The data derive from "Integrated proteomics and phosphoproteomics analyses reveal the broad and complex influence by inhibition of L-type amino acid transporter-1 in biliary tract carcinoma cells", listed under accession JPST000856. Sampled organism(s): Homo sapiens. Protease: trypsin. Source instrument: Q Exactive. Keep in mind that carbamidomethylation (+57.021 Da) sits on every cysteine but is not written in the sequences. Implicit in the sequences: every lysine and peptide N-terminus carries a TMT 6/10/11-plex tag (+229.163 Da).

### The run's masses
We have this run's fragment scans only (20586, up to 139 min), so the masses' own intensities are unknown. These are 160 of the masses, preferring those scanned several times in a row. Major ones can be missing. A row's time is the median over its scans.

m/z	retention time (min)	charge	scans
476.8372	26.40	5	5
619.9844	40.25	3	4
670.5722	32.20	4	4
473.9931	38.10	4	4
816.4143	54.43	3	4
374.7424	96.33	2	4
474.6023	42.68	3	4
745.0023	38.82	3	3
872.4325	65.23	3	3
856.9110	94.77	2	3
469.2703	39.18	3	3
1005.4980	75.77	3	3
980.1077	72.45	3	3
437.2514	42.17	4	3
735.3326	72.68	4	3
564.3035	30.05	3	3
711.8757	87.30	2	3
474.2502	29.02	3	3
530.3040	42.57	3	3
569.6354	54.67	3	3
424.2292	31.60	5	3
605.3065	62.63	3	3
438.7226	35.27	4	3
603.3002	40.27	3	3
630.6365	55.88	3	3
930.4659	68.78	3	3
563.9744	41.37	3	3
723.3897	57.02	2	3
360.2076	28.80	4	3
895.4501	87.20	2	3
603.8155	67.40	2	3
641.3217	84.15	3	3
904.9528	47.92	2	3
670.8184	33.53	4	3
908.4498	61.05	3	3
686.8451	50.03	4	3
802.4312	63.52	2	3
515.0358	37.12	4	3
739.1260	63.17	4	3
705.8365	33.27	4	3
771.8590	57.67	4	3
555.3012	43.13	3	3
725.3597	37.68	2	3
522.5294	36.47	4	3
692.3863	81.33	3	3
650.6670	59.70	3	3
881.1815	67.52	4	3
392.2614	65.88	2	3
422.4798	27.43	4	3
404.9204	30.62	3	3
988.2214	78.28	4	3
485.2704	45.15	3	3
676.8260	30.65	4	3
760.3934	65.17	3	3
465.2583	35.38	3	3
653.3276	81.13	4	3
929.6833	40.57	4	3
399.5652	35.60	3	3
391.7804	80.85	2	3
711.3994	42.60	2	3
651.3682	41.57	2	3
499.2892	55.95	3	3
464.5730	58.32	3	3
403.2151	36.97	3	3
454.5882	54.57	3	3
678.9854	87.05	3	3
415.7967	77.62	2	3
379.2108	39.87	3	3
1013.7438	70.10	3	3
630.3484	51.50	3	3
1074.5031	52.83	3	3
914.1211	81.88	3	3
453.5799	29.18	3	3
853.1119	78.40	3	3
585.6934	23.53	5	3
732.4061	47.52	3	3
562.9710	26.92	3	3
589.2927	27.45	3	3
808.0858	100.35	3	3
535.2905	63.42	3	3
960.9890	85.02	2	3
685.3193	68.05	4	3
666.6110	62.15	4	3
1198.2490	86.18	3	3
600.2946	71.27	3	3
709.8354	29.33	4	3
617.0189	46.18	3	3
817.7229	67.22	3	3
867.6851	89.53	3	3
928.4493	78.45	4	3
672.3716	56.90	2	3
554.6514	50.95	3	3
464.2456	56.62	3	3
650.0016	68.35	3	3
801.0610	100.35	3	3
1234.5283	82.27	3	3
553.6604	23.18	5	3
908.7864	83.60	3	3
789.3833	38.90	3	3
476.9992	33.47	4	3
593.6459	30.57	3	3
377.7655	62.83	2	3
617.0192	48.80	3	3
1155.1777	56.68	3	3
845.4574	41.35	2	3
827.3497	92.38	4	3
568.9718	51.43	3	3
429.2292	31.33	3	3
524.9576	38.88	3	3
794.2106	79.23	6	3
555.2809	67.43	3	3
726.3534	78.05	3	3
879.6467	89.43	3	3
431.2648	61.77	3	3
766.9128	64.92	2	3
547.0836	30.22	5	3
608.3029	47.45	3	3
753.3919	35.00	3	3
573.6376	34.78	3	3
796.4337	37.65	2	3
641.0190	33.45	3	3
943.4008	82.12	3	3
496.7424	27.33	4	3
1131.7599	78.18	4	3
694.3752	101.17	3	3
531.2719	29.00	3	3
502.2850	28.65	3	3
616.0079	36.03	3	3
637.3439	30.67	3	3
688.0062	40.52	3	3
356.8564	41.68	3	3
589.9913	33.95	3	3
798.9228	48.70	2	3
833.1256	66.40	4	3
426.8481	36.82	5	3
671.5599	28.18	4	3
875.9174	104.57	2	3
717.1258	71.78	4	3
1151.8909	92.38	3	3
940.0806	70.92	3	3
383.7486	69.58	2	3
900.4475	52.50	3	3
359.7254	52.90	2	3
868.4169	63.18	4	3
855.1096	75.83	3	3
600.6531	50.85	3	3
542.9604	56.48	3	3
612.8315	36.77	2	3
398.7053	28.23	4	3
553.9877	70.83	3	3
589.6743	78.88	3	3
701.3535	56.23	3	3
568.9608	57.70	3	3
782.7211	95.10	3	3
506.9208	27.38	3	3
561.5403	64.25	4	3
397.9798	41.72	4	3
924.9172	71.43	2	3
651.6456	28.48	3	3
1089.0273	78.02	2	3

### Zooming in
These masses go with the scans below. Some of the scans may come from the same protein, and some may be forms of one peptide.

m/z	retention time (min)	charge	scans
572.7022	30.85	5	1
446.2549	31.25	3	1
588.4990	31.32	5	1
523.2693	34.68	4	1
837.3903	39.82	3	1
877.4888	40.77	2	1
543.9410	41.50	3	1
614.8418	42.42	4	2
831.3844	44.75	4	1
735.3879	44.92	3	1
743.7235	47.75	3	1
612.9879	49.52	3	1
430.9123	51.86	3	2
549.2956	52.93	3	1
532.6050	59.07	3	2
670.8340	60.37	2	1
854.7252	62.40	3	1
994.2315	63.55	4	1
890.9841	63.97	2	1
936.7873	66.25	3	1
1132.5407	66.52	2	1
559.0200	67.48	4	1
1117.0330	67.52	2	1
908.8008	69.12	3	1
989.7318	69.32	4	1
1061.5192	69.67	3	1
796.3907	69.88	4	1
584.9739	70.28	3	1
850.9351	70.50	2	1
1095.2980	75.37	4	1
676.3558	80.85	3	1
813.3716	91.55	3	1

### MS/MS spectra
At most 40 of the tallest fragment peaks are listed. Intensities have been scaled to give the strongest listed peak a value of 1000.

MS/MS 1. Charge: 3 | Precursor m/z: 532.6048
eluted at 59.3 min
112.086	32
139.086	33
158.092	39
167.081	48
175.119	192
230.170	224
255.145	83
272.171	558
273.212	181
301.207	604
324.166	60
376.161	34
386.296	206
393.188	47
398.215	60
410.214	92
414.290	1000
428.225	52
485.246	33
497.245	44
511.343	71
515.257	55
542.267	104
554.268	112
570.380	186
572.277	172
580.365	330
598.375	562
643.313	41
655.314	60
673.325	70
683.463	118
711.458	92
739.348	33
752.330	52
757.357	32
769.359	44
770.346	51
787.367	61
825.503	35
Explained peaks: 175.119 -> y1 +R, 272.171 -> y2 +P, 301.207 -> b1 +A, 414.290 -> b2 +L, 511.343 -> b3 +P, 598.375 -> b4 +S, 711.458 -> b5 +L, 825.503 -> b6 +N, 158.092 -> y1-NH3, 255.145 -> y2-NH3, 428.225 -> y4-H3PO4, 515.257 -> y5-H3PO4, 572.277 -> y6-H3PO4, 673.325 -> y7-H3PO4, 787.367 -> y8-H3PO4, 580.365 -> b4-H2O, 273.212 -> a1, 386.296 -> a2, 570.380 -> a4, 683.463 -> a5, 112.086 -> Imm-R-NH3, 230.170 -> cleaved tag
Call: ALPSLNTGSSS(ph)PR
Probability: 90%
Next best: ALPSLNTGSS(ph)SPR (prob. 5%)
The doubt is over which residue is modified.
From: TRAF-type zinc finger domain-containing protein 1 (TRAFD1, O14545)

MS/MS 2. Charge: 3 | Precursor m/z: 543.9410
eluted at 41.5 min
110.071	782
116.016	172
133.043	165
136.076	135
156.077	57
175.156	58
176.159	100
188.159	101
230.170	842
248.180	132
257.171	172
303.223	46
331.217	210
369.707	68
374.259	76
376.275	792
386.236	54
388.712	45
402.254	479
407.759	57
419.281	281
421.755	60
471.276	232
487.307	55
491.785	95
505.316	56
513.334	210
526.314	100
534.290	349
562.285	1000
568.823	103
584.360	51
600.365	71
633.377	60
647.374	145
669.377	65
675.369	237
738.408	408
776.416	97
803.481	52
Explained peaks: 376.275 -> y1 +K, 513.334 -> y2 +H, 257.171 -> y2 2+, 600.365 -> y3 +S, 331.217 -> b1 +T, 402.254 -> b2 +A, 562.285 -> b3 +C, 675.369 -> b4 +L, 776.416 -> b5 +T, 303.223 -> a1, 374.259 -> a2, 534.290 -> a3, 647.374 -> a4, 110.071 -> Imm-H, 133.043 -> Imm-C(cam), 230.170 -> cleaved tag
Call: TACLTSS(ph)SHK
Probability: 65%
Next best: TACLTS(ph)SSHK (prob. 30%)
The doubt is over which residue is modified.
From: UPF0688 protein C1orf174 (C1orf174, Q8IYL3)

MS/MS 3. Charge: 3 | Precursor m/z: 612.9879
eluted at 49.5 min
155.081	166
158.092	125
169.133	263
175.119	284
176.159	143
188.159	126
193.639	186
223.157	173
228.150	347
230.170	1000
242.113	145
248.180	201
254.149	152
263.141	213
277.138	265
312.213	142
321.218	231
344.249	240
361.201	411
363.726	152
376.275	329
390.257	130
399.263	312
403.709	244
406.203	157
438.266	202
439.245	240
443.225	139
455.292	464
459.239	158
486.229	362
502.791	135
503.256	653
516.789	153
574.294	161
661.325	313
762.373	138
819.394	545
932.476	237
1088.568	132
Explained peaks: 175.119 -> y1 +R, 406.203 -> y4 +GSS, 503.256 -> y5 +P, 574.294 -> y6 +A, 661.325 -> y7 +S, 762.373 -> y8 +T, 819.394 -> y9 +G, 932.476 -> y10 +L, 1088.568 -> y12 +GV, 193.639 -> b1 2+ +R, 277.138 -> b2 2+ +S(ph), 403.709 -> b5 2+ +PVG, 158.092 -> y1-NH3, 486.229 -> y5-NH3, 455.292 -> b2-H3PO4, 228.150 -> b2-H3PO4 2+, 155.081 -> int. PG, 242.113 -> int. PGS, 254.149 -> int. PVG, 230.170 -> cleaved tag
Call: RS(ph)PVGVLGTSAPGSSR
Probability: 99%
From: Isoform 2 of RING-type E3 ubiquitin-protein ligase PPIL2 (PPIL2, Q13356-2)

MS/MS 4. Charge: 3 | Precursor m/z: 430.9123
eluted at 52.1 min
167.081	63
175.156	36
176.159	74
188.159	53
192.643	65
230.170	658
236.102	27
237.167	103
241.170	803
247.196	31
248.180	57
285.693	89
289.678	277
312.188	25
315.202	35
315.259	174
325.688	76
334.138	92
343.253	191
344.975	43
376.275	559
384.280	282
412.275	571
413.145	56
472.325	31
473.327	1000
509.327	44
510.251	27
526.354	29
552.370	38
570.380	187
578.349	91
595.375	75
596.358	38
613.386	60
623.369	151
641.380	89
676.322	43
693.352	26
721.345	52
Explained peaks: 376.275 -> y1 +K, 473.327 -> y2 +P, 237.167 -> y2 2+, 570.380 -> y3 +P, 285.693 -> y3 2+, 343.253 -> b1 +L, 510.251 -> b2 +S(ph), 721.345 -> b4 +PN, 552.370 -> y3-H2O, 412.275 -> b2-H3PO4, 509.327 -> b3-H3PO4, 623.369 -> b4-H3PO4, 315.259 -> a1, 693.352 -> a4, 230.170 -> cleaved tag
Call: LS(ph)PNPPK
Probability: 99%
From: SWI/SNF-related matrix-associated actin-dependent regulator of chromatin subfamily A member 2 (SMARCA2, P51531)

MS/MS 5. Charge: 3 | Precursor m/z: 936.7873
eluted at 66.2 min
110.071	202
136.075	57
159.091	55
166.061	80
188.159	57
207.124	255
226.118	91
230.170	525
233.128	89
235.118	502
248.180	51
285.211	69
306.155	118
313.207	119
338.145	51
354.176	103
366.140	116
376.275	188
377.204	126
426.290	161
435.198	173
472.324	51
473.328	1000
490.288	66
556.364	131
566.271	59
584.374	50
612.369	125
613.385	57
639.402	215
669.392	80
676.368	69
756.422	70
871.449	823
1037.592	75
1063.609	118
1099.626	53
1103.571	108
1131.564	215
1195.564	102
Explained peaks: 376.275 -> y1 +K, 473.328 -> y2 +P, 377.204 -> b1 +M(ox), 490.288 -> b2 +L, 676.368 -> b3 +W, 1195.564 -> b8, 556.364 -> y3-H3PO4, 426.290 -> b2-CH4SO, 612.369 -> b3-CH4SO, 669.392 -> b4-CH4SO, 756.422 -> b5-CH4SO, 871.449 -> b6-CH4SO, 1131.564 -> b8-CH4SO, 306.155 -> int. PHA, 338.145 -> int. HAE, 354.176 -> int. PQQ, 435.198 -> int. PHAE, 566.271 -> int. PYPHA, 110.071 -> Imm-H, 136.075 -> Imm-Y, 159.091 -> Imm-W, 230.170 -> cleaved tag
Call: M(ox)LWGSDPYPHAEPQQATT(ph)PK
Probability: 85%
From: Protein PRRC2C (PRRC2C, Q9Y520)

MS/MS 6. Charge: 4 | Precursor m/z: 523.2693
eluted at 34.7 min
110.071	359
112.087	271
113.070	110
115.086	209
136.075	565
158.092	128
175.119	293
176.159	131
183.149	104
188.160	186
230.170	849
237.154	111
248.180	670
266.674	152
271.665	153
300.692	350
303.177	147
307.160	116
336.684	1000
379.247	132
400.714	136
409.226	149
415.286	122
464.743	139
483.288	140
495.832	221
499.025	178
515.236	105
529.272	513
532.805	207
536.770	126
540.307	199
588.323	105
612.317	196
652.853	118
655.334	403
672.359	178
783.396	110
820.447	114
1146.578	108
Explained peaks: 175.119 -> y1 +R, 672.359 -> b5, 336.684 -> b5 2+, 400.714 -> b6 2+ +Q, 464.743 -> b7 2+ +Q, 536.770 -> b9 2+ +SG, 158.092 -> y1-NH3, 379.247 -> y5-H3PO4 2+, 529.272 -> y7-H2O 2+, 532.805 -> y8-H3PO4 2+, 483.288 -> b3-NH3, 540.307 -> b4-NH3, 655.334 -> b5-NH3, 783.396 -> b6-NH3, 415.286 -> int. GK, 112.087 -> Imm-R-NH3, 136.075 -> Imm-Y, 230.170 -> cleaved tag
Call: GRGGDQQSGYGKVS(ph)R
Probability: 90%
From: a variant or close relative of Heterogeneous nuclear ribonucleoprotein D0 (HNRNPD, Q14103)

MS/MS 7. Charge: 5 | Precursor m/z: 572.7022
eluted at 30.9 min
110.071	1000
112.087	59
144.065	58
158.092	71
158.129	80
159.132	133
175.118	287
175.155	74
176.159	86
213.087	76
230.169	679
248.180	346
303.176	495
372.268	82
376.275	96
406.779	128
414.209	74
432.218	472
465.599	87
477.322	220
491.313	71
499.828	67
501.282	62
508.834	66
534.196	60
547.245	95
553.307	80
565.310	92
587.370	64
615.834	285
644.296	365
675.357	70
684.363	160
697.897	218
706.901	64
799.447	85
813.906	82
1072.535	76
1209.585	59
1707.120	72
Explained peaks: 175.118 -> y1 +R, 303.176 -> y2 +Q, 432.218 -> y3 +E, 547.245 -> y4 +D, 644.296 -> y5 +P, 501.282 -> y6 2+ +K, 565.310 -> y7 2+ +Q, 615.834 -> y8 2+ +T, 684.363 -> y9 2+ +H, 372.268 -> b2 2+ +KR, 508.834 -> b5 2+ +SVS, 158.092 -> y1-NH3, 414.209 -> y3-H2O, 675.357 -> y9-H2O 2+, 406.779 -> b3-H2O 2+, 499.828 -> b5-H2O 2+, 697.897 -> b9-H3PO4 2+, 213.087 -> int. PD, 587.370 -> int. TQK, 110.071 -> Imm-H, 112.087 -> Imm-R-NH3, 230.169 -> cleaved tag
Call: KRSVSHGS(ph)N(deam)HTQKPDEQR
Probability: 50%
Next best: KRS(ph)VSHGSNHTQKPDEQR as its M+1 isotope (prob. 35%)
From: Protein PRRC2C (PRRC2C, Q9Y520)

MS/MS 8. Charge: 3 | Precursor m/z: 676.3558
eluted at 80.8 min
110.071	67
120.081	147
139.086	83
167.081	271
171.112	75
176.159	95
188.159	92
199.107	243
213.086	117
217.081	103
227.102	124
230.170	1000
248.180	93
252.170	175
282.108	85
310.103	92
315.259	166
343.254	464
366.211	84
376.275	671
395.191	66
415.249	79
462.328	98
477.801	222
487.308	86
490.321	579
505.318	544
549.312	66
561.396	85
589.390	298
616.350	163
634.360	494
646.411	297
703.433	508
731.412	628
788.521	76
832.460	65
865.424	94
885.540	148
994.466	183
Explained peaks: 376.275 -> y1 +K, 505.318 -> y2 +E, 634.360 -> y3 +E, 731.412 -> y4 +P, 366.211 -> y4 2+, 832.460 -> y5 +T, 343.254 -> b1 +I, 490.321 -> b2 +F, 589.390 -> b3 +V, 646.411 -> b4 +G, 703.433 -> b5 +G, 487.308 -> y2-H2O, 616.350 -> y3-H2O, 885.540 -> b7-H3PO4, 315.259 -> a1, 462.328 -> a2, 561.396 -> a3, 171.112 -> int. GL, 199.107 -> int. TP, 213.086 -> int. PD, 217.081 -> int. DT, 227.102 -> int. PE, 120.081 -> Imm-F, 230.170 -> cleaved tag
Call: IFVGGLS(ph)PDTPEEK
Probability: 99%
From: Heterogeneous nuclear ribonucleoprotein D0 (HNRNPD, Q14103)

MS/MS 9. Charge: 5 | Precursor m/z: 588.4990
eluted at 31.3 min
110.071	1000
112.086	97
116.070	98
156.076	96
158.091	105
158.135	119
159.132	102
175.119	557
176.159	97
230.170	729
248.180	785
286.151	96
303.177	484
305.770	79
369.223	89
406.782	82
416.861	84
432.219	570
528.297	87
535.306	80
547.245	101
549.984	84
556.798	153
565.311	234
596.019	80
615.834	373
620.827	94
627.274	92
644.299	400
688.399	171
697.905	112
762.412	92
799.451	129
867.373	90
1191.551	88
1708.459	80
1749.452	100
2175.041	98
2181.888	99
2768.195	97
Explained peaks: 175.119 -> y1 +R, 303.177 -> y2 +Q, 432.219 -> y3 +E, 547.245 -> y4 +D, 644.299 -> y5 +P, 565.311 -> y7 2+ +QK, 615.834 -> y8 2+ +T, 158.091 -> y1-NH3, 286.151 -> y2-NH3, 627.274 -> y5-NH3, 556.798 -> y7-NH3 2+, 406.782 -> b3-H3PO4 2+, 110.071 -> Imm-H, 112.086 -> Imm-R-NH3, 230.170 -> cleaved tag
Call: KRS(ph)VSHGS(ph)NHTQKPDEQR
Probability: 30%
Next best: KRS(ph)VS(ph)HGSNHTQKPDEQR (prob. 25%); KRSVS(ph)HGS(ph)NHTQKPDEQR (prob. 15%); KRS(ph)VSHGSNHT(ph)QKPDEQR (prob. 5%)
The doubt is over which residue is modified.
From: Protein PRRC2C (PRRC2C, Q9Y520)

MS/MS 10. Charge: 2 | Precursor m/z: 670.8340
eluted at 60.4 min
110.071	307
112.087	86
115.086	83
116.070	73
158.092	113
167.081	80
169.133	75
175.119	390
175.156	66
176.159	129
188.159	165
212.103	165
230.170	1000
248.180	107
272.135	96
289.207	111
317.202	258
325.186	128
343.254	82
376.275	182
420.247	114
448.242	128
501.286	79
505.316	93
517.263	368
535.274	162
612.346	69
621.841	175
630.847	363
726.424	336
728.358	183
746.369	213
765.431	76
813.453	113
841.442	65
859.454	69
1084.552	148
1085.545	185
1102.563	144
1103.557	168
Explained peaks: 175.119 -> y1 +R, 726.424 -> y6, 317.202 -> b1 +S, 448.242 -> b2 +M, 158.092 -> y1-NH3, 272.135 -> y2-NH3, 612.346 -> y5-NH3, 517.263 -> b3-H3PO4, 728.358 -> b5-H3PO4, 841.442 -> b6-H3PO4, 289.207 -> a1, 420.247 -> a2, 621.841 -> parent-H3PO4 2+, 325.186 -> int. PNL, 112.087 -> Imm-R-NH3, 230.170 -> cleaved tag
Call: SMS(ph)PNLLNR
Probability: 99%
From: Meiosis regulator and mRNA stability factor 1 (MARF1, Q9Y4F3)

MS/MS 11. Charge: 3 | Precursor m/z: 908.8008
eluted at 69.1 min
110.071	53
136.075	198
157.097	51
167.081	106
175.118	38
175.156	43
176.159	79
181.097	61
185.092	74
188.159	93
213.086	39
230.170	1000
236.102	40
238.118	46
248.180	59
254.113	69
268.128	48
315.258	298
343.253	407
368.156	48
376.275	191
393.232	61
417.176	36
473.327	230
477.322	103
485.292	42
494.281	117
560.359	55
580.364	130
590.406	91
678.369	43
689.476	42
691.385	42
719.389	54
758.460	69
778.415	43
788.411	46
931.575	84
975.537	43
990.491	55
Explained peaks: 376.275 -> y1 +K, 477.322 -> y2 +T, 590.406 -> y3 +L, 689.476 -> y4 +V, 931.575 -> y6 +NQ, 343.253 -> b1 +I, 580.364 -> b4-H3PO4, 315.258 -> a1, 230.170 -> cleaved tag
Call: IPGT(ph)PGAGGRLS(ph)PENNQVLTK
Probability: 90%
From: Transcription initiation factor TFIID subunit 12 (TAF12, Q16514)

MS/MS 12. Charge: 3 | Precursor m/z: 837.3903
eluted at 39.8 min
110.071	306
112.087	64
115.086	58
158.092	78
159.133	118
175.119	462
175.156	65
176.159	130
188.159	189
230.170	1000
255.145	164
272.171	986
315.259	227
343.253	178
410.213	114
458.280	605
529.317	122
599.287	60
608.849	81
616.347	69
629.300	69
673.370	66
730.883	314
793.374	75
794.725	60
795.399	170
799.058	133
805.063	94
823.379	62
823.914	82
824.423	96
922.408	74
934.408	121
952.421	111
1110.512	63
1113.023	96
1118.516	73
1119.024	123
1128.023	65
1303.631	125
Explained peaks: 175.119 -> y1 +R, 272.171 -> y2 +P, 343.253 -> b1 +I, 458.280 -> b2 +D, 529.317 -> b3 +A, 616.347 -> b4 +S, 608.849 -> b7 2+ +KNE, 673.370 -> b8 2+ +E, 730.883 -> b9 2+ +D, 795.399 -> b10 2+ +E, 823.914 -> b11 2+ +G, 158.092 -> y1-NH3, 255.145 -> y2-NH3, 629.300 -> y6-H3PO4, 823.379 -> y8-H3PO4, 952.421 -> y9-H3PO4, 315.259 -> a1, 110.071 -> Imm-H, 112.087 -> Imm-R-NH3, 230.170 -> cleaved tag, 824.423 -> b11 2+ 13C
Call: IDASKNEEDEGHSNSS(ph)PR
Probability: 80%
Next best: IDASKNEEDEGHS(ph)NSSPR (prob. 10%); IDASKNEEDEGHSNS(ph)SPR (prob. 5%)
The doubt is over which residue is modified.
From: Heterogeneous nuclear ribonucleoprotein D0 (HNRNPD, Q14103)

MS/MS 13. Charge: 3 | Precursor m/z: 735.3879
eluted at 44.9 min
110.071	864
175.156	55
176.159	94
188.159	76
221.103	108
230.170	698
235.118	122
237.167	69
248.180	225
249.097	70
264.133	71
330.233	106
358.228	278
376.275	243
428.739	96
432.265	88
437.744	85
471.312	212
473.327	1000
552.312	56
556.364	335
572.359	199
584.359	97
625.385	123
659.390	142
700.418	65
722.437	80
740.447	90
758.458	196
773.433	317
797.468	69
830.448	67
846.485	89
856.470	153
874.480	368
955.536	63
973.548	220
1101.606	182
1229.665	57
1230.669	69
Explained peaks: 376.275 -> y1 +K, 473.327 -> y2 +P, 237.167 -> y2 2+, 358.228 -> b1 +Q, 471.312 -> b2 +L, 572.359 -> b3 +T, 659.390 -> b4 +S, 773.433 -> b5 +N, 874.480 -> b6 +T, 973.548 -> b7 +V, 1101.606 -> b8 +Q, 1229.665 -> b9 +Q, 556.364 -> y3-H3PO4, 740.447 -> y5-H3PO4, 856.470 -> b6-H2O, 955.536 -> b7-H2O, 330.233 -> a1, 846.485 -> a6, 235.118 -> int. HP, 110.071 -> Imm-H, 230.170 -> cleaved tag, 1230.669 -> b9 13C
Call: QLTSNTVQQHPST(ph)PK
Probability: 90%
Next best: QLTSNTVQQHPS(ph)TPK (prob. 10%)
The doubt is over which residue is modified.
From: Nuclear factor of activated T-cells 5 (NFAT5, O94916)

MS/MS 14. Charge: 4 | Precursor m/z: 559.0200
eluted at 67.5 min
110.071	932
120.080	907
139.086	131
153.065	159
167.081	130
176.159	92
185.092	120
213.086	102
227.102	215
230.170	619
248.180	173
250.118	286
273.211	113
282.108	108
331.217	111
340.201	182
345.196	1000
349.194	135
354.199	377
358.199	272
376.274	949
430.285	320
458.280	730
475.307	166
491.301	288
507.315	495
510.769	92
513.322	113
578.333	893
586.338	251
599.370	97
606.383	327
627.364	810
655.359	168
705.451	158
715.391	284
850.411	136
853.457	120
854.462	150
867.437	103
Explained peaks: 376.274 -> y1 +K, 491.301 -> y2 +D, 578.333 -> y3 +S, 715.391 -> y4 +H, 358.199 -> y4 2+, 510.769 -> y7 2+ +TGF, 345.196 -> b1 +D, 458.280 -> b2 +L, 586.338 -> b3 +Q, 349.194 -> y4-H2O 2+, 655.359 -> b4-H3PO4, 867.437 -> b6-H3PO4, 430.285 -> a2, 185.092 -> int. PD-CO, 213.086 -> int. PD, 110.071 -> Imm-H, 120.080 -> Imm-F, 230.170 -> cleaved tag
Call: DLQS(ph)PDFTTGFHSDK
Probability: 98%
From: Inhibitor of Bruton tyrosine kinase (IBTK, Q9P2D0)

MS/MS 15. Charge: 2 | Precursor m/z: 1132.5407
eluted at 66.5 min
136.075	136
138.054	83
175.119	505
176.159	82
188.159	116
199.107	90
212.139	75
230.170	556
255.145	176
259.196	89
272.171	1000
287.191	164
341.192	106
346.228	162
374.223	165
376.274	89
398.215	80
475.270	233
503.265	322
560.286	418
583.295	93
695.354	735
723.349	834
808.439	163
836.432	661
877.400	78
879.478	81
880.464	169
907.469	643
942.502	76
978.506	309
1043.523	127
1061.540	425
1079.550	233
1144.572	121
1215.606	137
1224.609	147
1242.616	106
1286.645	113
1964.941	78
Explained peaks: 175.119 -> y1 +R, 272.171 -> y2 +P, 287.191 -> b1 +G, 374.223 -> b2 +S, 503.265 -> b3 +E, 560.286 -> b4 +G, 723.349 -> b5 +Y, 836.432 -> b6 +L, 907.469 -> b7 +A, 978.506 -> b8 +A, 1079.550 -> b9 +T, 1242.616 -> b10 +Y, 255.145 -> y2-NH3, 341.192 -> y3-H3PO4, 1061.540 -> b9-H2O, 1224.609 -> b10-H2O, 259.196 -> a1, 346.228 -> a2, 475.270 -> a3, 695.354 -> a5, 808.439 -> a6, 879.478 -> a7, 199.107 -> int. PT, 136.075 -> Imm-Y, 230.170 -> cleaved tag
Call: GSEGYLAATYPTVGQTS(ph)PR
Probability: 95%
From: Neurofibromin (NF1, P21359)

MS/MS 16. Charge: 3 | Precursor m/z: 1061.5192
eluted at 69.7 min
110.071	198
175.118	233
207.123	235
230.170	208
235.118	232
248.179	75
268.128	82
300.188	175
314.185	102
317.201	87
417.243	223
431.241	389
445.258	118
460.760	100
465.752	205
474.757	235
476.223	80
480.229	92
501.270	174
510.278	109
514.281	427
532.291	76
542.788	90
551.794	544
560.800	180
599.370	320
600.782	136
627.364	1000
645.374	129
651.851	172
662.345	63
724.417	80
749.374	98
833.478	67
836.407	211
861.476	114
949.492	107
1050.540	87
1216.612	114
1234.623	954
Explained peaks: 175.118 -> y1 +R, 662.345 -> y6, 749.374 -> y7 +S, 836.407 -> y8 +S, 949.492 -> y9 +L, 1050.540 -> y10 +T, 1234.623 -> y12 +PS, 317.201 -> b1 +S, 445.258 -> b2 +Q, 480.229 -> b6 2+, 1216.612 -> y12-H2O, 514.281 -> b3-H3PO4, 627.364 -> b4-H3PO4, 724.417 -> b5-H3PO4, 861.476 -> b6-H3PO4, 431.241 -> b6-H3PO4 2+, 474.757 -> b7-H3PO4 2+, 510.278 -> b8-H3PO4 2+, 560.800 -> b9-H3PO4 2+, 600.782 -> b9-H2O 2+, 207.123 -> int. PH-CO, 235.118 -> int. PH, 110.071 -> Imm-H, 230.170 -> cleaved tag
Call: SQS(ph)LPHSATVTLGGTSDPSTLSSSALSER
Probability: 90%
Next best: SQSLPHS(ph)ATVTLGGTSDPSTLSSSALSER (prob. 5%)
The doubt is over which residue is modified.
From: TBC1 domain family member 22A (TBC1D22A, Q8WUA7)

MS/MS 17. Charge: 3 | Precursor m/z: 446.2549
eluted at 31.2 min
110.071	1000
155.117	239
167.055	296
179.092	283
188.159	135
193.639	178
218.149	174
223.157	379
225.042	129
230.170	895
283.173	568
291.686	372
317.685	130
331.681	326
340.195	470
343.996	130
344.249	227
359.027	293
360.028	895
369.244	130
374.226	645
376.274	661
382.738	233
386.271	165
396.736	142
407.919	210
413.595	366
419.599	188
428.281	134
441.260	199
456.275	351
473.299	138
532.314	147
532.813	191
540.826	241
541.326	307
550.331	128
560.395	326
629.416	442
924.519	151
Explained peaks: 376.274 -> y1 +K, 560.395 -> y3 +LA, 386.271 -> b1 +R, 193.639 -> b1 2+, 473.299 -> b2 +S, 629.416 -> y4-H3PO4, 456.275 -> b2-NH3, 340.195 -> b4-H3PO4 2+, 396.736 -> b5-H3PO4 2+, 413.595 -> parent-H3PO4 3+, 110.071 -> Imm-H, 230.170 -> cleaved tag
Call: RSHS(ph)LAK
Probability: 98%
From: Trifunctional enzyme subunit beta, mitochondrial (HADHB, P55084) (or a close relative)

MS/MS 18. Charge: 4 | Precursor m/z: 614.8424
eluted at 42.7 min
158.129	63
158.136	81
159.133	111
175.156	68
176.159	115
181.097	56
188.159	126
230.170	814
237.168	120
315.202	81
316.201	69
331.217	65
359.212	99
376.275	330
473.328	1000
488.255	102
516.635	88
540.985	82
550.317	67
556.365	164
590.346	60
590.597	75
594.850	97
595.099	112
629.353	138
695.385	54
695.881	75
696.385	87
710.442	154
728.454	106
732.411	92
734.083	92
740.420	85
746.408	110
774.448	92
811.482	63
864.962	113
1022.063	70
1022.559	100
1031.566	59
Explained peaks: 376.275 -> y1 +K, 473.328 -> y2 +P, 237.168 -> y2 2+, 359.212 -> b1 +E, 488.255 -> b2 +E, 774.448 -> b7 2+, 516.635 -> b7 3+, 550.317 -> b8 3+ +T, 556.365 -> y3-H3PO4, 710.442 -> y5-H3PO4, 811.482 -> y6-H3PO4, 331.217 -> a1, 590.346 -> parent-H3PO4 4+, 230.170 -> cleaved tag, 590.597 -> parent-H3PO4 4+ 13C
Call: EESKKEETPGT(ph)PK
Probability: 70%
Next best: EESKKEET(ph)PGTPK (prob. 25%)
The doubt is over which residue is modified.
From: Translocation protein SEC62 (SEC62, Q99442)

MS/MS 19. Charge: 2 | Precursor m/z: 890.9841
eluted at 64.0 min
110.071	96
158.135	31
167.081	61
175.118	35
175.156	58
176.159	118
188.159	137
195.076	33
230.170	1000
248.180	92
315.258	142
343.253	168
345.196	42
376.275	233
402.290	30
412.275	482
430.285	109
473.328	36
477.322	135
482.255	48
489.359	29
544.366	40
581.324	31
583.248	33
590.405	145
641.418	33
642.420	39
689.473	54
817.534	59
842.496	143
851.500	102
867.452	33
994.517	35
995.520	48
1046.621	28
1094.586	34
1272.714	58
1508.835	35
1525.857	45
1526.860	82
Against scan 11, this peptide measures about 943.43 Da lighter. Shared peaks include scan 11's b1, y1, y2, y3 and y4.
Explained peaks: 376.275 -> y1 +K, 477.322 -> y2 +T, 590.405 -> y3 +L, 689.473 -> y4 +V, 817.534 -> y5 +Q, 343.253 -> b1 +L, 412.275 -> b2-H3PO4, 994.517 -> b7-H3PO4, 315.258 -> a1, 482.255 -> a2, 583.248 -> int. PENNQ, 230.170 -> cleaved tag
Call: LS(ph)PENNQVLTK
Probability: 99%
From: Transcription initiation factor TFIID subunit 12 (TAF12, Q16514)

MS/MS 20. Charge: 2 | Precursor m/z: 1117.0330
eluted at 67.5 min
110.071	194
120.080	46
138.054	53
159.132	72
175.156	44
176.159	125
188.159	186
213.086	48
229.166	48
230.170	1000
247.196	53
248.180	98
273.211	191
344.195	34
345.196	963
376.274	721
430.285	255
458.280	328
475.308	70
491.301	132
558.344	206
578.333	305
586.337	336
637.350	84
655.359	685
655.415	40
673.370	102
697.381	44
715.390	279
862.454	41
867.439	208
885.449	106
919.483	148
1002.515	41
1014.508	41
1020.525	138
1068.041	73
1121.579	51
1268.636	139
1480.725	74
Same neutral mass as scan 14, at another charge and at about the same time. Shared peaks include that scan's b1, b2, b3, y1, y2, y3 and y4.
Explained peaks: 376.274 -> y1 +K, 491.301 -> y2 +D, 578.333 -> y3 +S, 715.390 -> y4 +H, 862.454 -> y5 +F, 919.483 -> y6 +G, 1020.525 -> y7 +T, 1121.579 -> y8 +T, 1268.636 -> y9 +F, 1480.725 -> y11 +PD, 345.196 -> b1 +D, 458.280 -> b2 +L, 586.337 -> b3 +Q, 697.381 -> y4-H2O, 1002.515 -> y7-H2O, 655.359 -> b4-H3PO4, 867.439 -> b6-H3PO4, 1014.508 -> b7-H3PO4, 430.285 -> a2, 558.344 -> a3, 1068.041 -> parent-H3PO4 2+, 213.086 -> int. PD, 110.071 -> Imm-H, 120.080 -> Imm-F, 230.170 -> cleaved tag
Call: DLQS(ph)PDFTTGFHSDK
Probability: 99%
From: Inhibitor of Bruton tyrosine kinase (IBTK, Q9P2D0)

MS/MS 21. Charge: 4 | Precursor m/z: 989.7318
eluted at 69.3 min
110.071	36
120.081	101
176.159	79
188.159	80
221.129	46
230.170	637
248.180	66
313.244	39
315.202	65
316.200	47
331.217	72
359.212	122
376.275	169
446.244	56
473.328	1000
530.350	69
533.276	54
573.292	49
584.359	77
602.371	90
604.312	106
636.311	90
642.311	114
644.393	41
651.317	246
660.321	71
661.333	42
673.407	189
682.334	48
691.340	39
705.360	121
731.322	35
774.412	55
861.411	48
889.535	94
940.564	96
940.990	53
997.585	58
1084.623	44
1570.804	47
Explained peaks: 376.275 -> y1 +K, 473.328 -> y2 +P, 602.371 -> y3 +E, 673.407 -> y4 +A, 940.564 -> y7 +PGL, 997.585 -> y8 +G, 1084.623 -> y9 +S, 1570.804 -> y13, 359.212 -> b1 +E, 446.244 -> b2 +S, 533.276 -> b3 +S, 604.312 -> b4 +A, 705.360 -> b5 +T, 584.359 -> y3-H2O, 861.411 -> b7-H3PO4, 573.292 -> b9-H3PO4 2+, 660.321 -> b11-H3PO4 2+, 331.217 -> a1, 230.170 -> cleaved tag
Call: ESSATSS(ph)QRSSPYGT(ph)LKPEEMSGPGLAEPK
Probability: 15%
Next best: ESSATSS(ph)QRSSPY(ph)GTLKPEEMSGPGLAEPK (prob. 15%); ESSATS(ph)SQRSSPYGT(ph)LKPEEMSGPGLAEPK (prob. 10%); ESSATSS(ph)QRSS(ph)PYGTLKPEEMSGPGLAEPK (prob. 10%)
The doubt is over which residue is modified.
From: Protein PRRC2B (PRRC2B, Q5JSZ5), if the peptide is right

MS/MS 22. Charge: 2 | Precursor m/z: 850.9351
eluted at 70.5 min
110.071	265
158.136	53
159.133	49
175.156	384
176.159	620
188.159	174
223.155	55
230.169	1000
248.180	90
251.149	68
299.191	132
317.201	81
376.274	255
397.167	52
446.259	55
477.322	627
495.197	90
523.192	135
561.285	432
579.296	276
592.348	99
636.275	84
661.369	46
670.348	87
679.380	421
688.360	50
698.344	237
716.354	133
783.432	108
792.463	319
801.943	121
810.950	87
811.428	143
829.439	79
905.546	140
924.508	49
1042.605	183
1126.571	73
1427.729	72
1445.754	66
Explained peaks: 376.274 -> y1 +K, 477.322 -> y2 +T, 592.348 -> y3 +D, 679.380 -> y4 +S, 792.463 -> y5 +I, 905.546 -> y6 +L, 1042.605 -> y7 +H, 397.167 -> b1 +S(ph), 661.369 -> y4-H2O, 446.259 -> b2-H3PO4, 561.285 -> b3-H3PO4, 698.344 -> b4-H3PO4, 811.428 -> b5-H3PO4, 924.508 -> b6-H3PO4, 1126.571 -> b8-H3PO4, 801.943 -> parent-H3PO4 2+, 223.155 -> int. HL-CO, 251.149 -> int. HL, 110.071 -> Imm-H, 230.169 -> cleaved tag
Call: S(ph)FDHLISDTK
Probability: 99%
From: Neurofibromin (NF1, P21359)

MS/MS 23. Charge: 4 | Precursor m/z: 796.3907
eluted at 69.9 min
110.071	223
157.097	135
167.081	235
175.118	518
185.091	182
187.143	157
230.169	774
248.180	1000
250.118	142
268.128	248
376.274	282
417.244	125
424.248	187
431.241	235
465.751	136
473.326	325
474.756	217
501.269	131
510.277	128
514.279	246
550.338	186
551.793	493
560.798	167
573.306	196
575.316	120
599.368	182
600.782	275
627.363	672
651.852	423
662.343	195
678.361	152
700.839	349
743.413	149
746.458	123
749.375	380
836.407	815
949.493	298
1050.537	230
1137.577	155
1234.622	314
Same neutral mass as scan 16, in a different charge state and at about the same time. The peaks in common include scan 16's y1, y6, y7, y8, y9, y10 and y12.
Explained peaks: 175.118 -> y1 +R, 575.316 -> y5, 662.343 -> y6 +S, 749.375 -> y7 +S, 836.407 -> y8 +S, 949.493 -> y9 +L, 1050.537 -> y10 +T, 1137.577 -> y11 +S, 1234.622 -> y12 +P, 514.279 -> b3-H3PO4, 627.363 -> b4-H3PO4, 431.241 -> b6-H3PO4 2+, 474.756 -> b7-H3PO4 2+, 510.277 -> b8-H3PO4 2+, 560.798 -> b9-H3PO4 2+, 600.782 -> b9-H2O 2+, 700.839 -> b11-H2O 2+, 157.097 -> int. PS-CO, 167.081 -> int. PS-H2O, 185.091 -> int. PS, 110.071 -> Imm-H, 230.169 -> cleaved tag
Call: SQS(ph)LPHSATVTLGGTSDPSTLSSSALSER
Probability: 60%
Next best: S(ph)QSLPHSATVTLGGTSDPSTLSSSALSER (prob. 40%)
The doubt is over which residue is modified.
From: TBC1 domain family member 22A (TBC1D22A, Q8WUA7)

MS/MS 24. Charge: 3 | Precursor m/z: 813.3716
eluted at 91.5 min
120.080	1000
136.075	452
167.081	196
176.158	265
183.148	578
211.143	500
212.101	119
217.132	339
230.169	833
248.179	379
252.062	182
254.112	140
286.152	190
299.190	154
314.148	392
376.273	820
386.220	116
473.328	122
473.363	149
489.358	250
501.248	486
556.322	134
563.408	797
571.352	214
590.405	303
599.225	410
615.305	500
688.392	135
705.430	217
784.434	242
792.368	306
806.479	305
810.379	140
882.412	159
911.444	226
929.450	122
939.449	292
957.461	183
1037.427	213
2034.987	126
Explained peaks: 376.273 -> y1 +K, 489.358 -> y2 +L, 590.405 -> y3 +T, 705.430 -> y4 +D, 806.479 -> y5 +T, 599.225 -> b3 +S(ph)SD, 386.220 -> b2-H3PO4, 501.248 -> b3-H3PO4, 792.368 -> b5-H3PO4, 120.080 -> Imm-F, 136.075 -> Imm-Y, 230.169 -> cleaved tag
Call: S(ph)SDYQFPSS(ph)PFTDTLK
Probability: 50%
Next best: SS(ph)DYQFPSS(ph)PFTDTLK (prob. 25%); S(ph)SDYQFPS(ph)SPFTDTLK (prob. 15%); SS(ph)DYQFPS(ph)SPFTDTLK (prob. 5%)
The doubt is over which residue is modified.
From: Protein TASOR (TASOR, Q9UK61)

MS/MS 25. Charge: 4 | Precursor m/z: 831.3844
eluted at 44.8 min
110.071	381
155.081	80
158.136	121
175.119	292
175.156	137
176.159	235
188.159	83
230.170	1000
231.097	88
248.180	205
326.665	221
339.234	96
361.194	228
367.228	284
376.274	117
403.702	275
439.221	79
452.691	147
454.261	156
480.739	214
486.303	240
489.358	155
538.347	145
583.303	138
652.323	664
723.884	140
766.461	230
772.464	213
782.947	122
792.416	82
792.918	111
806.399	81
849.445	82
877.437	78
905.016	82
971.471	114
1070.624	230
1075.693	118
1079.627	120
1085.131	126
Explained peaks: 175.119 -> y1 +R, 486.303 -> y4 +PTL, 723.884 -> y10 2+, 792.416 -> y11 2+ +H, 367.228 -> b1 +H, 454.261 -> b2 +S, 583.303 -> b3 +E, 452.691 -> b6 2+ +S(ph)PG, 652.323 -> b4-H3PO4, 326.665 -> b4-H3PO4 2+, 806.399 -> b6-H3PO4, 403.702 -> b6-H3PO4 2+, 877.437 -> b7-H3PO4, 439.221 -> b7-H3PO4 2+, 339.234 -> a1, 155.081 -> int. PG, 231.097 -> int. TE, 110.071 -> Imm-H, 230.170 -> cleaved tag, 792.918 -> y11 2+ 13C
Call: HSES(ph)PGATELNM(ox)CHSNCQNKPTLR
Probability: 90%
From: Mis18-binding protein 1 (MIS18BP1, Q6P0N0)

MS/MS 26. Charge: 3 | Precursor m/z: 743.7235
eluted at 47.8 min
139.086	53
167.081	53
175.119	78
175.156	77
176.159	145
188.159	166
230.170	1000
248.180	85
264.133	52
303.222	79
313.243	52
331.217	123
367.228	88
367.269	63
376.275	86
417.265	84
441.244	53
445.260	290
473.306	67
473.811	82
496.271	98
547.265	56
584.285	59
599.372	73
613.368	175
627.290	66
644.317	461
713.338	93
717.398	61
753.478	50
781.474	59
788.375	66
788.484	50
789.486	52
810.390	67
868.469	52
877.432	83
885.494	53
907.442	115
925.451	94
Explained peaks: 376.275 -> y1 +K, 367.269 -> y2 2+ +K, 473.306 -> y4 2+ +PD, 367.228 -> b1 +H, 496.271 -> b2 +E, 788.375 -> b4 +YE, 230.170 -> cleaved tag, 473.811 -> y4 2+ 13C
Call: HEYELNST(ph)PDKK as its M+1 isotope
Probability: 50%
Next best: HEYELNS(ph)TPDKK as its M+1 isotope (prob. 25%); HEY(ph)ELNSTPDKK as its M+1 isotope (prob. 5%)
The doubt is over which residue is modified.
From: Protein TASOR (TASOR, Q9UK61), if the peptide is right

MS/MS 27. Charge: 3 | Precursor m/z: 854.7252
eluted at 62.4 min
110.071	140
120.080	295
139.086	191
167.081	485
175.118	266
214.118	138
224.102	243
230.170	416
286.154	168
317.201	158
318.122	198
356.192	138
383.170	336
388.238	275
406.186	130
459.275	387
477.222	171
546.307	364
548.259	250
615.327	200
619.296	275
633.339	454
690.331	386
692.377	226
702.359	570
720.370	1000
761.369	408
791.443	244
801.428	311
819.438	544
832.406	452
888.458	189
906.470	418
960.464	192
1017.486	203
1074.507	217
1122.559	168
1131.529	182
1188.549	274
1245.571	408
Explained peaks: 175.118 -> y1 +R, 406.186 -> y3 +AC, 477.222 -> y4 +A, 548.259 -> y5 +A, 619.296 -> y6 +A, 690.331 -> y7 +A, 761.369 -> y8 +A, 832.406 -> y9 +A, 960.464 -> y11 +GA, 1017.486 -> y12 +G, 1074.507 -> y13 +G, 1131.529 -> y14 +G, 1188.549 -> y15 +G, 1245.571 -> y16 +G, 317.201 -> b1 +S, 388.238 -> b2 +A, 459.275 -> b3 +A, 546.307 -> b4 +S, 633.339 -> b5 +S, 720.370 -> b6 +S, 819.438 -> b7 +V, 906.470 -> b8 +S, 318.122 -> y2-NH3, 615.327 -> b5-H2O, 702.359 -> b6-H2O, 801.428 -> b7-H2O, 888.458 -> b8-H2O, 1122.559 -> b10-H3PO4, 692.377 -> a6, 791.443 -> a7, 214.118 -> int. AAA, 120.080 -> Imm-F, 230.170 -> cleaved tag
Call: SAASSSVSFS(ph)PGGGGGGAAAAAAAACR
Probability: 98%
From: Myb/SANT-like DNA-binding domain-containing protein 2 (MSANTD2, Q6P1R3)

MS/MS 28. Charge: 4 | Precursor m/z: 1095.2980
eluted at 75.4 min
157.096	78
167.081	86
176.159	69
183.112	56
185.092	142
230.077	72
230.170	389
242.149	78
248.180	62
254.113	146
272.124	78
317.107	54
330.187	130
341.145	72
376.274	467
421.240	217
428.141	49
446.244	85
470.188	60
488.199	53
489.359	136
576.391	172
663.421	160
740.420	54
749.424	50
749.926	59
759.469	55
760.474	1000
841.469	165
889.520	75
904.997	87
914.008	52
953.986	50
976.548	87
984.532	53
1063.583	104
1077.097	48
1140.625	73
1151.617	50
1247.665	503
Explained peaks: 376.274 -> y1 +K, 489.359 -> y2 +L, 576.391 -> y3 +S, 663.421 -> y4 +S, 760.474 -> y5 +P, 889.520 -> y6 +E, 976.548 -> y7 +S, 1063.583 -> y8 +S, 1247.665 -> y10 +PS, 446.244 -> b2 +SE, 330.187 -> b4 2+ +GR, 841.469 -> b6-H3PO4, 421.240 -> b6-H3PO4 2+, 749.424 -> b10-H3PO4 2+, 914.008 -> b13-H3PO4 2+, 953.986 -> b13-H2O 2+, 157.096 -> int. PS-CO, 167.081 -> int. PS-H2O, 185.092 -> int. PS, 242.149 -> int. LQ, 254.113 -> int. PSS-H2O, 272.124 -> int. PSS, 488.199 -> int. PSSSE, 230.170 -> cleaved tag, 749.926 -> b10-H3PO4 2+ 13C
Call: SEGRIS(ph)PKSDITDTGLAQS(ph)NNLQVPSSSEPSSLK as its M+1 isotope
Probability: 35%
Next best: SEGRIS(ph)PKSDIT(ph)DTGLAQSNNLQVPSSSEPSSLK as its M+1 isotope (prob. 30%); SEGRIS(ph)PKSDITDT(ph)GLAQSNNLQVPSSSEPSSLK as its M+1 isotope (prob. 20%)
The doubt is over which residue is modified.
From: Frizzled-6 (FZD6, O60353)

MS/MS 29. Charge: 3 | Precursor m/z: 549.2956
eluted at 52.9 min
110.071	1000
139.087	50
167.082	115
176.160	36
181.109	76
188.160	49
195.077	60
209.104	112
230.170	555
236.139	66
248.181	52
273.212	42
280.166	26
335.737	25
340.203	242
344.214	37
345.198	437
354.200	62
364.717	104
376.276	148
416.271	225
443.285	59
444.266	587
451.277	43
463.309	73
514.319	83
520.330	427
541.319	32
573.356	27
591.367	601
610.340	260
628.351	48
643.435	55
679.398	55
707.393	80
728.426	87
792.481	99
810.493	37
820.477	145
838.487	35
Explained peaks: 376.276 -> y1 +K, 463.309 -> y2 +S, 520.330 -> y3 +G, 591.367 -> y4 +A, 728.426 -> y5 +H, 364.717 -> y5 2+, 345.198 -> b1 +D, 444.266 -> b2 +V, 541.319 -> b3 +P, 573.356 -> y4-H2O, 610.340 -> b4-H3PO4, 707.393 -> b5-H3PO4, 820.477 -> b6-H3PO4, 416.271 -> a2, 181.109 -> int. HA-CO, 209.104 -> int. HA, 110.071 -> Imm-H, 230.170 -> cleaved tag
Call: DVPS(ph)PLHAGSK
Probability: 99%
From: Meiosis regulator and mRNA stability factor 1 (MARF1, Q9Y4F3)

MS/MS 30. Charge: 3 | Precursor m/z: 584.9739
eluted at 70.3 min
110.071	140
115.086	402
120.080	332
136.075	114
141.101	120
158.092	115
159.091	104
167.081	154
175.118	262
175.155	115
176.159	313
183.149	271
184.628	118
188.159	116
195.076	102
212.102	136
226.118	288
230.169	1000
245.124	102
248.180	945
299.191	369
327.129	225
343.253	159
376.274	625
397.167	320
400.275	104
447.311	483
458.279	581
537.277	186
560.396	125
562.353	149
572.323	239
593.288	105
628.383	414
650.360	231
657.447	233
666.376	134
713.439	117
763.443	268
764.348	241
Explained peaks: 175.118 -> y1 +R, 537.277 -> y4 +QFS, 650.360 -> y5 +I, 763.443 -> y6 +L, 397.167 -> b1 +S(ph), 593.288 -> b3 +PV, 764.348 -> b5 +GN, 158.092 -> y1-NH3, 245.124 -> y2-NH3, 666.376 -> b5-H3PO4, 120.080 -> Imm-F, 230.169 -> cleaved tag
Call: S(ph)PVGNPQLIQFSR as its M+1 isotope
Probability: 98%
From: Meiosis regulator and mRNA stability factor 1 (MARF1, Q9Y4F3)

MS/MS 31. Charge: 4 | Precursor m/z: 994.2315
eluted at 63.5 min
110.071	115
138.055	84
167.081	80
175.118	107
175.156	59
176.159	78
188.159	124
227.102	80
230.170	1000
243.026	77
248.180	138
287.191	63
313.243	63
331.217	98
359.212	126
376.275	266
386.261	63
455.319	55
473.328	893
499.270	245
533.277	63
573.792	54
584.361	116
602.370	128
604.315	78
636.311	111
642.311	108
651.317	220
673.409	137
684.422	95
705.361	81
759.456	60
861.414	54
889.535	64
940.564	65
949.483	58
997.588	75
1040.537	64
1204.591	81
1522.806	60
Explained peaks: 376.275 -> y1 +K, 473.328 -> y2 +P, 602.370 -> y3 +E, 673.409 -> y4 +A, 940.564 -> y7 +PGL, 997.588 -> y8 +G, 359.212 -> b1 +E, 533.277 -> b3 +SS, 604.315 -> b4 +A, 705.361 -> b5 +T, 455.319 -> y2-H2O, 584.361 -> y3-H2O, 861.414 -> b7-H3PO4, 331.217 -> a1, 889.535 -> int. PYGTLK, 230.170 -> cleaved tag
Call: ESSATSS(ph)QRSS(ph)PYGTLKPEEM(ox)SGPGLAEPK as its M+2 isotope
Probability: 15%
Next best: ESSATS(ph)SQRSS(ph)PYGTLKPEEM(ox)SGPGLAEPK as its M+2 isotope (prob. 10%); ESSATSSQRSS(ph)PYGTLKPEEM(ox)S(ph)GPGLAEPK as its M+2 isotope (prob. 10%); ESSATSSQRS(ph)S(ph)PYGTLKPEEM(ox)SGPGLAEPK as its M+2 isotope (prob. 10%)
The doubt is over which residue is modified.
From: Protein PRRC2B (PRRC2B, Q5JSZ5), if the peptide is right

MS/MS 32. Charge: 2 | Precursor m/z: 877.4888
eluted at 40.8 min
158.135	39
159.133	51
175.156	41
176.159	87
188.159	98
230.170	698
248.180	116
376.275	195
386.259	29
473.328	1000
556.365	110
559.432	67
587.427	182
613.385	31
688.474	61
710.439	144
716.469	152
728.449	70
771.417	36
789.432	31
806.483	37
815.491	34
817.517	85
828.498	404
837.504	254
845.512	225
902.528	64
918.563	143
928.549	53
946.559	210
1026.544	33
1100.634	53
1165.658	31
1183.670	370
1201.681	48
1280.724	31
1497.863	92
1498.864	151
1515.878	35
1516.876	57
Explained peaks: 376.275 -> y1 +K, 473.328 -> y2 +P, 587.427 -> b1 +K, 716.469 -> b2 +E, 845.512 -> b3 +E, 946.559 -> b4 +T, 1100.634 -> b6 +PG, 556.365 -> y3-H3PO4, 613.385 -> y4-H3PO4, 710.439 -> y5-H3PO4, 928.549 -> b4-H2O, 1183.670 -> b7-H3PO4, 1280.724 -> b8-H3PO4, 559.432 -> a1, 688.474 -> a2, 817.517 -> a3, 918.563 -> a4, 828.498 -> parent-H3PO4 2+, 230.170 -> cleaved tag
Call: KEETPGT(ph)PK
Probability: 99%
From: Translocation protein SEC62 (SEC62, Q99442)

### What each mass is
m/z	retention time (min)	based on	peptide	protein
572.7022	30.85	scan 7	KRSVSHGS(ph)N(deam)HTQKPDEQR (modification uncertain)	PRRC2C
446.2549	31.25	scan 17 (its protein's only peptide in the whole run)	RSHS(ph)LAK	HADHB (or a close relative) (rests on one peptide)
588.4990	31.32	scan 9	KRS(ph)VSHGS(ph)NHTQKPDEQR (site uncertain)	PRRC2C
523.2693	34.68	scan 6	GRGGDQQSGYGKVS(ph)R	a variant or close relative of HNRNPD
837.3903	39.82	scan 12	IDASKNEEDEGHSNSS(ph)PR (site uncertain)	HNRNPD
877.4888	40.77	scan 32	KEETPGT(ph)PK	SEC62
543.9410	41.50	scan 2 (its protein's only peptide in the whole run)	TACLTSS(ph)SHK (site uncertain)	C1orf174 (rests on one peptide)
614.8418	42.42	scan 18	EESKKEETPGT(ph)PK (site uncertain)	SEC62
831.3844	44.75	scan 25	HSES(ph)PGATELNM(ox)CHSNCQNKPTLR	MIS18BP1
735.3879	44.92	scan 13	QLTSNTVQQHPST(ph)PK (site uncertain)	NFAT5
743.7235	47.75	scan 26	HEYELNST(ph)PDKK as its M+1 isotope (only a guess)	TASOR, if the peptide is right
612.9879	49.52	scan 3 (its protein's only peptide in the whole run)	RS(ph)PVGVLGTSAPGSSR	PPIL2 (rests on one peptide)
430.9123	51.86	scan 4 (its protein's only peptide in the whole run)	LS(ph)PNPPK	SMARCA2 (rests on one peptide)
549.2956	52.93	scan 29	DVPS(ph)PLHAGSK	MARF1
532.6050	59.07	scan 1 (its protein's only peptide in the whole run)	ALPSLNTGSSS(ph)PR (site uncertain)	TRAFD1 (rests on one peptide)
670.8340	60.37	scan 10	SMS(ph)PNLLNR	MARF1
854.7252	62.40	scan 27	SAASSSVSFS(ph)PGGGGGGAAAAAAAACR	MSANTD2
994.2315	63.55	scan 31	ESSATSS(ph)QRSS(ph)PYGTLKPEEM(ox)SGPGLAEPK as its M+2 isotope (only a guess)	PRRC2B, if the peptide is right
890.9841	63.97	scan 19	LS(ph)PENNQVLTK	TAF12
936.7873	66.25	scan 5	M(ox)LWGSDPYPHAEPQQATT(ph)PK	PRRC2C
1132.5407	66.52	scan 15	GSEGYLAATYPTVGQTS(ph)PR	NF1
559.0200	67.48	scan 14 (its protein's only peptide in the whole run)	DLQS(ph)PDFTTGFHSDK	IBTK (rests on one peptide)
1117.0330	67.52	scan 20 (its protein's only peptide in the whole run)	DLQS(ph)PDFTTGFHSDK	IBTK (rests on one peptide)
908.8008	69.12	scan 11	IPGT(ph)PGAGGRLS(ph)PENNQVLTK	TAF12
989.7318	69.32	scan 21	ESSATSS(ph)QRSSPYGT(ph)LKPEEMSGPGLAEPK (only a guess)	PRRC2B, if the peptide is right
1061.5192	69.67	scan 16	SQS(ph)LPHSATVTLGGTSDPSTLSSSALSER (site uncertain)	TBC1D22A
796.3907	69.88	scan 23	SQS(ph)LPHSATVTLGGTSDPSTLSSSALSER (site uncertain)	TBC1D22A
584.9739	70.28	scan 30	S(ph)PVGNPQLIQFSR as its M+1 isotope	MARF1
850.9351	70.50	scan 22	S(ph)FDHLISDTK	NF1
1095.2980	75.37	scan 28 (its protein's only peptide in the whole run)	SEGRIS(ph)PKSDITDTGLAQS(ph)NNLQVPSSSEPSSLK as its M+1 isotope (site uncertain)	FZD6 (rests on one peptide)
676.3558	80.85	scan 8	IFVGGLS(ph)PDTPEEK	HNRNPD
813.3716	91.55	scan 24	S(ph)SDYQFPSS(ph)PFTDTLK (site uncertain)	TASOR

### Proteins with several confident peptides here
- Scans 5, 7 and 9: 2 peptides of Protein PRRC2C (PRRC2C, Q9Y520). These scans cover residues 805-824 and 922-939 of its 2896 residues.
- Scans 6, 8 and 12: 3 peptides of Heterogeneous nuclear ribonucleoprotein D0 (HNRNPD, Q14103) or of its close relatives.
- Scans 10, 29 and 30: 3 peptides of Meiosis regulator and mRNA stability factor 1 (MARF1, Q9Y4F3). These scans cover residues 63-73, 758-766 and 1093-1105 of its 1742 residues.
- Scans 11 and 19: 2 peptides of Transcription initiation factor TFIID subunit 12 (TAF12, Q16514). These scans cover residues 40-60 of its 161 residues.
- Scans 15 and 22: 2 peptides of Neurofibromin (NF1, P21359). These scans cover residues 2499-2517 and 2543-2552 of its 2839 residues.
- Scans 18 and 32: 2 peptides of Translocation protein SEC62 (SEC62, Q99442). These scans cover residues 148-160 of its 399 residues.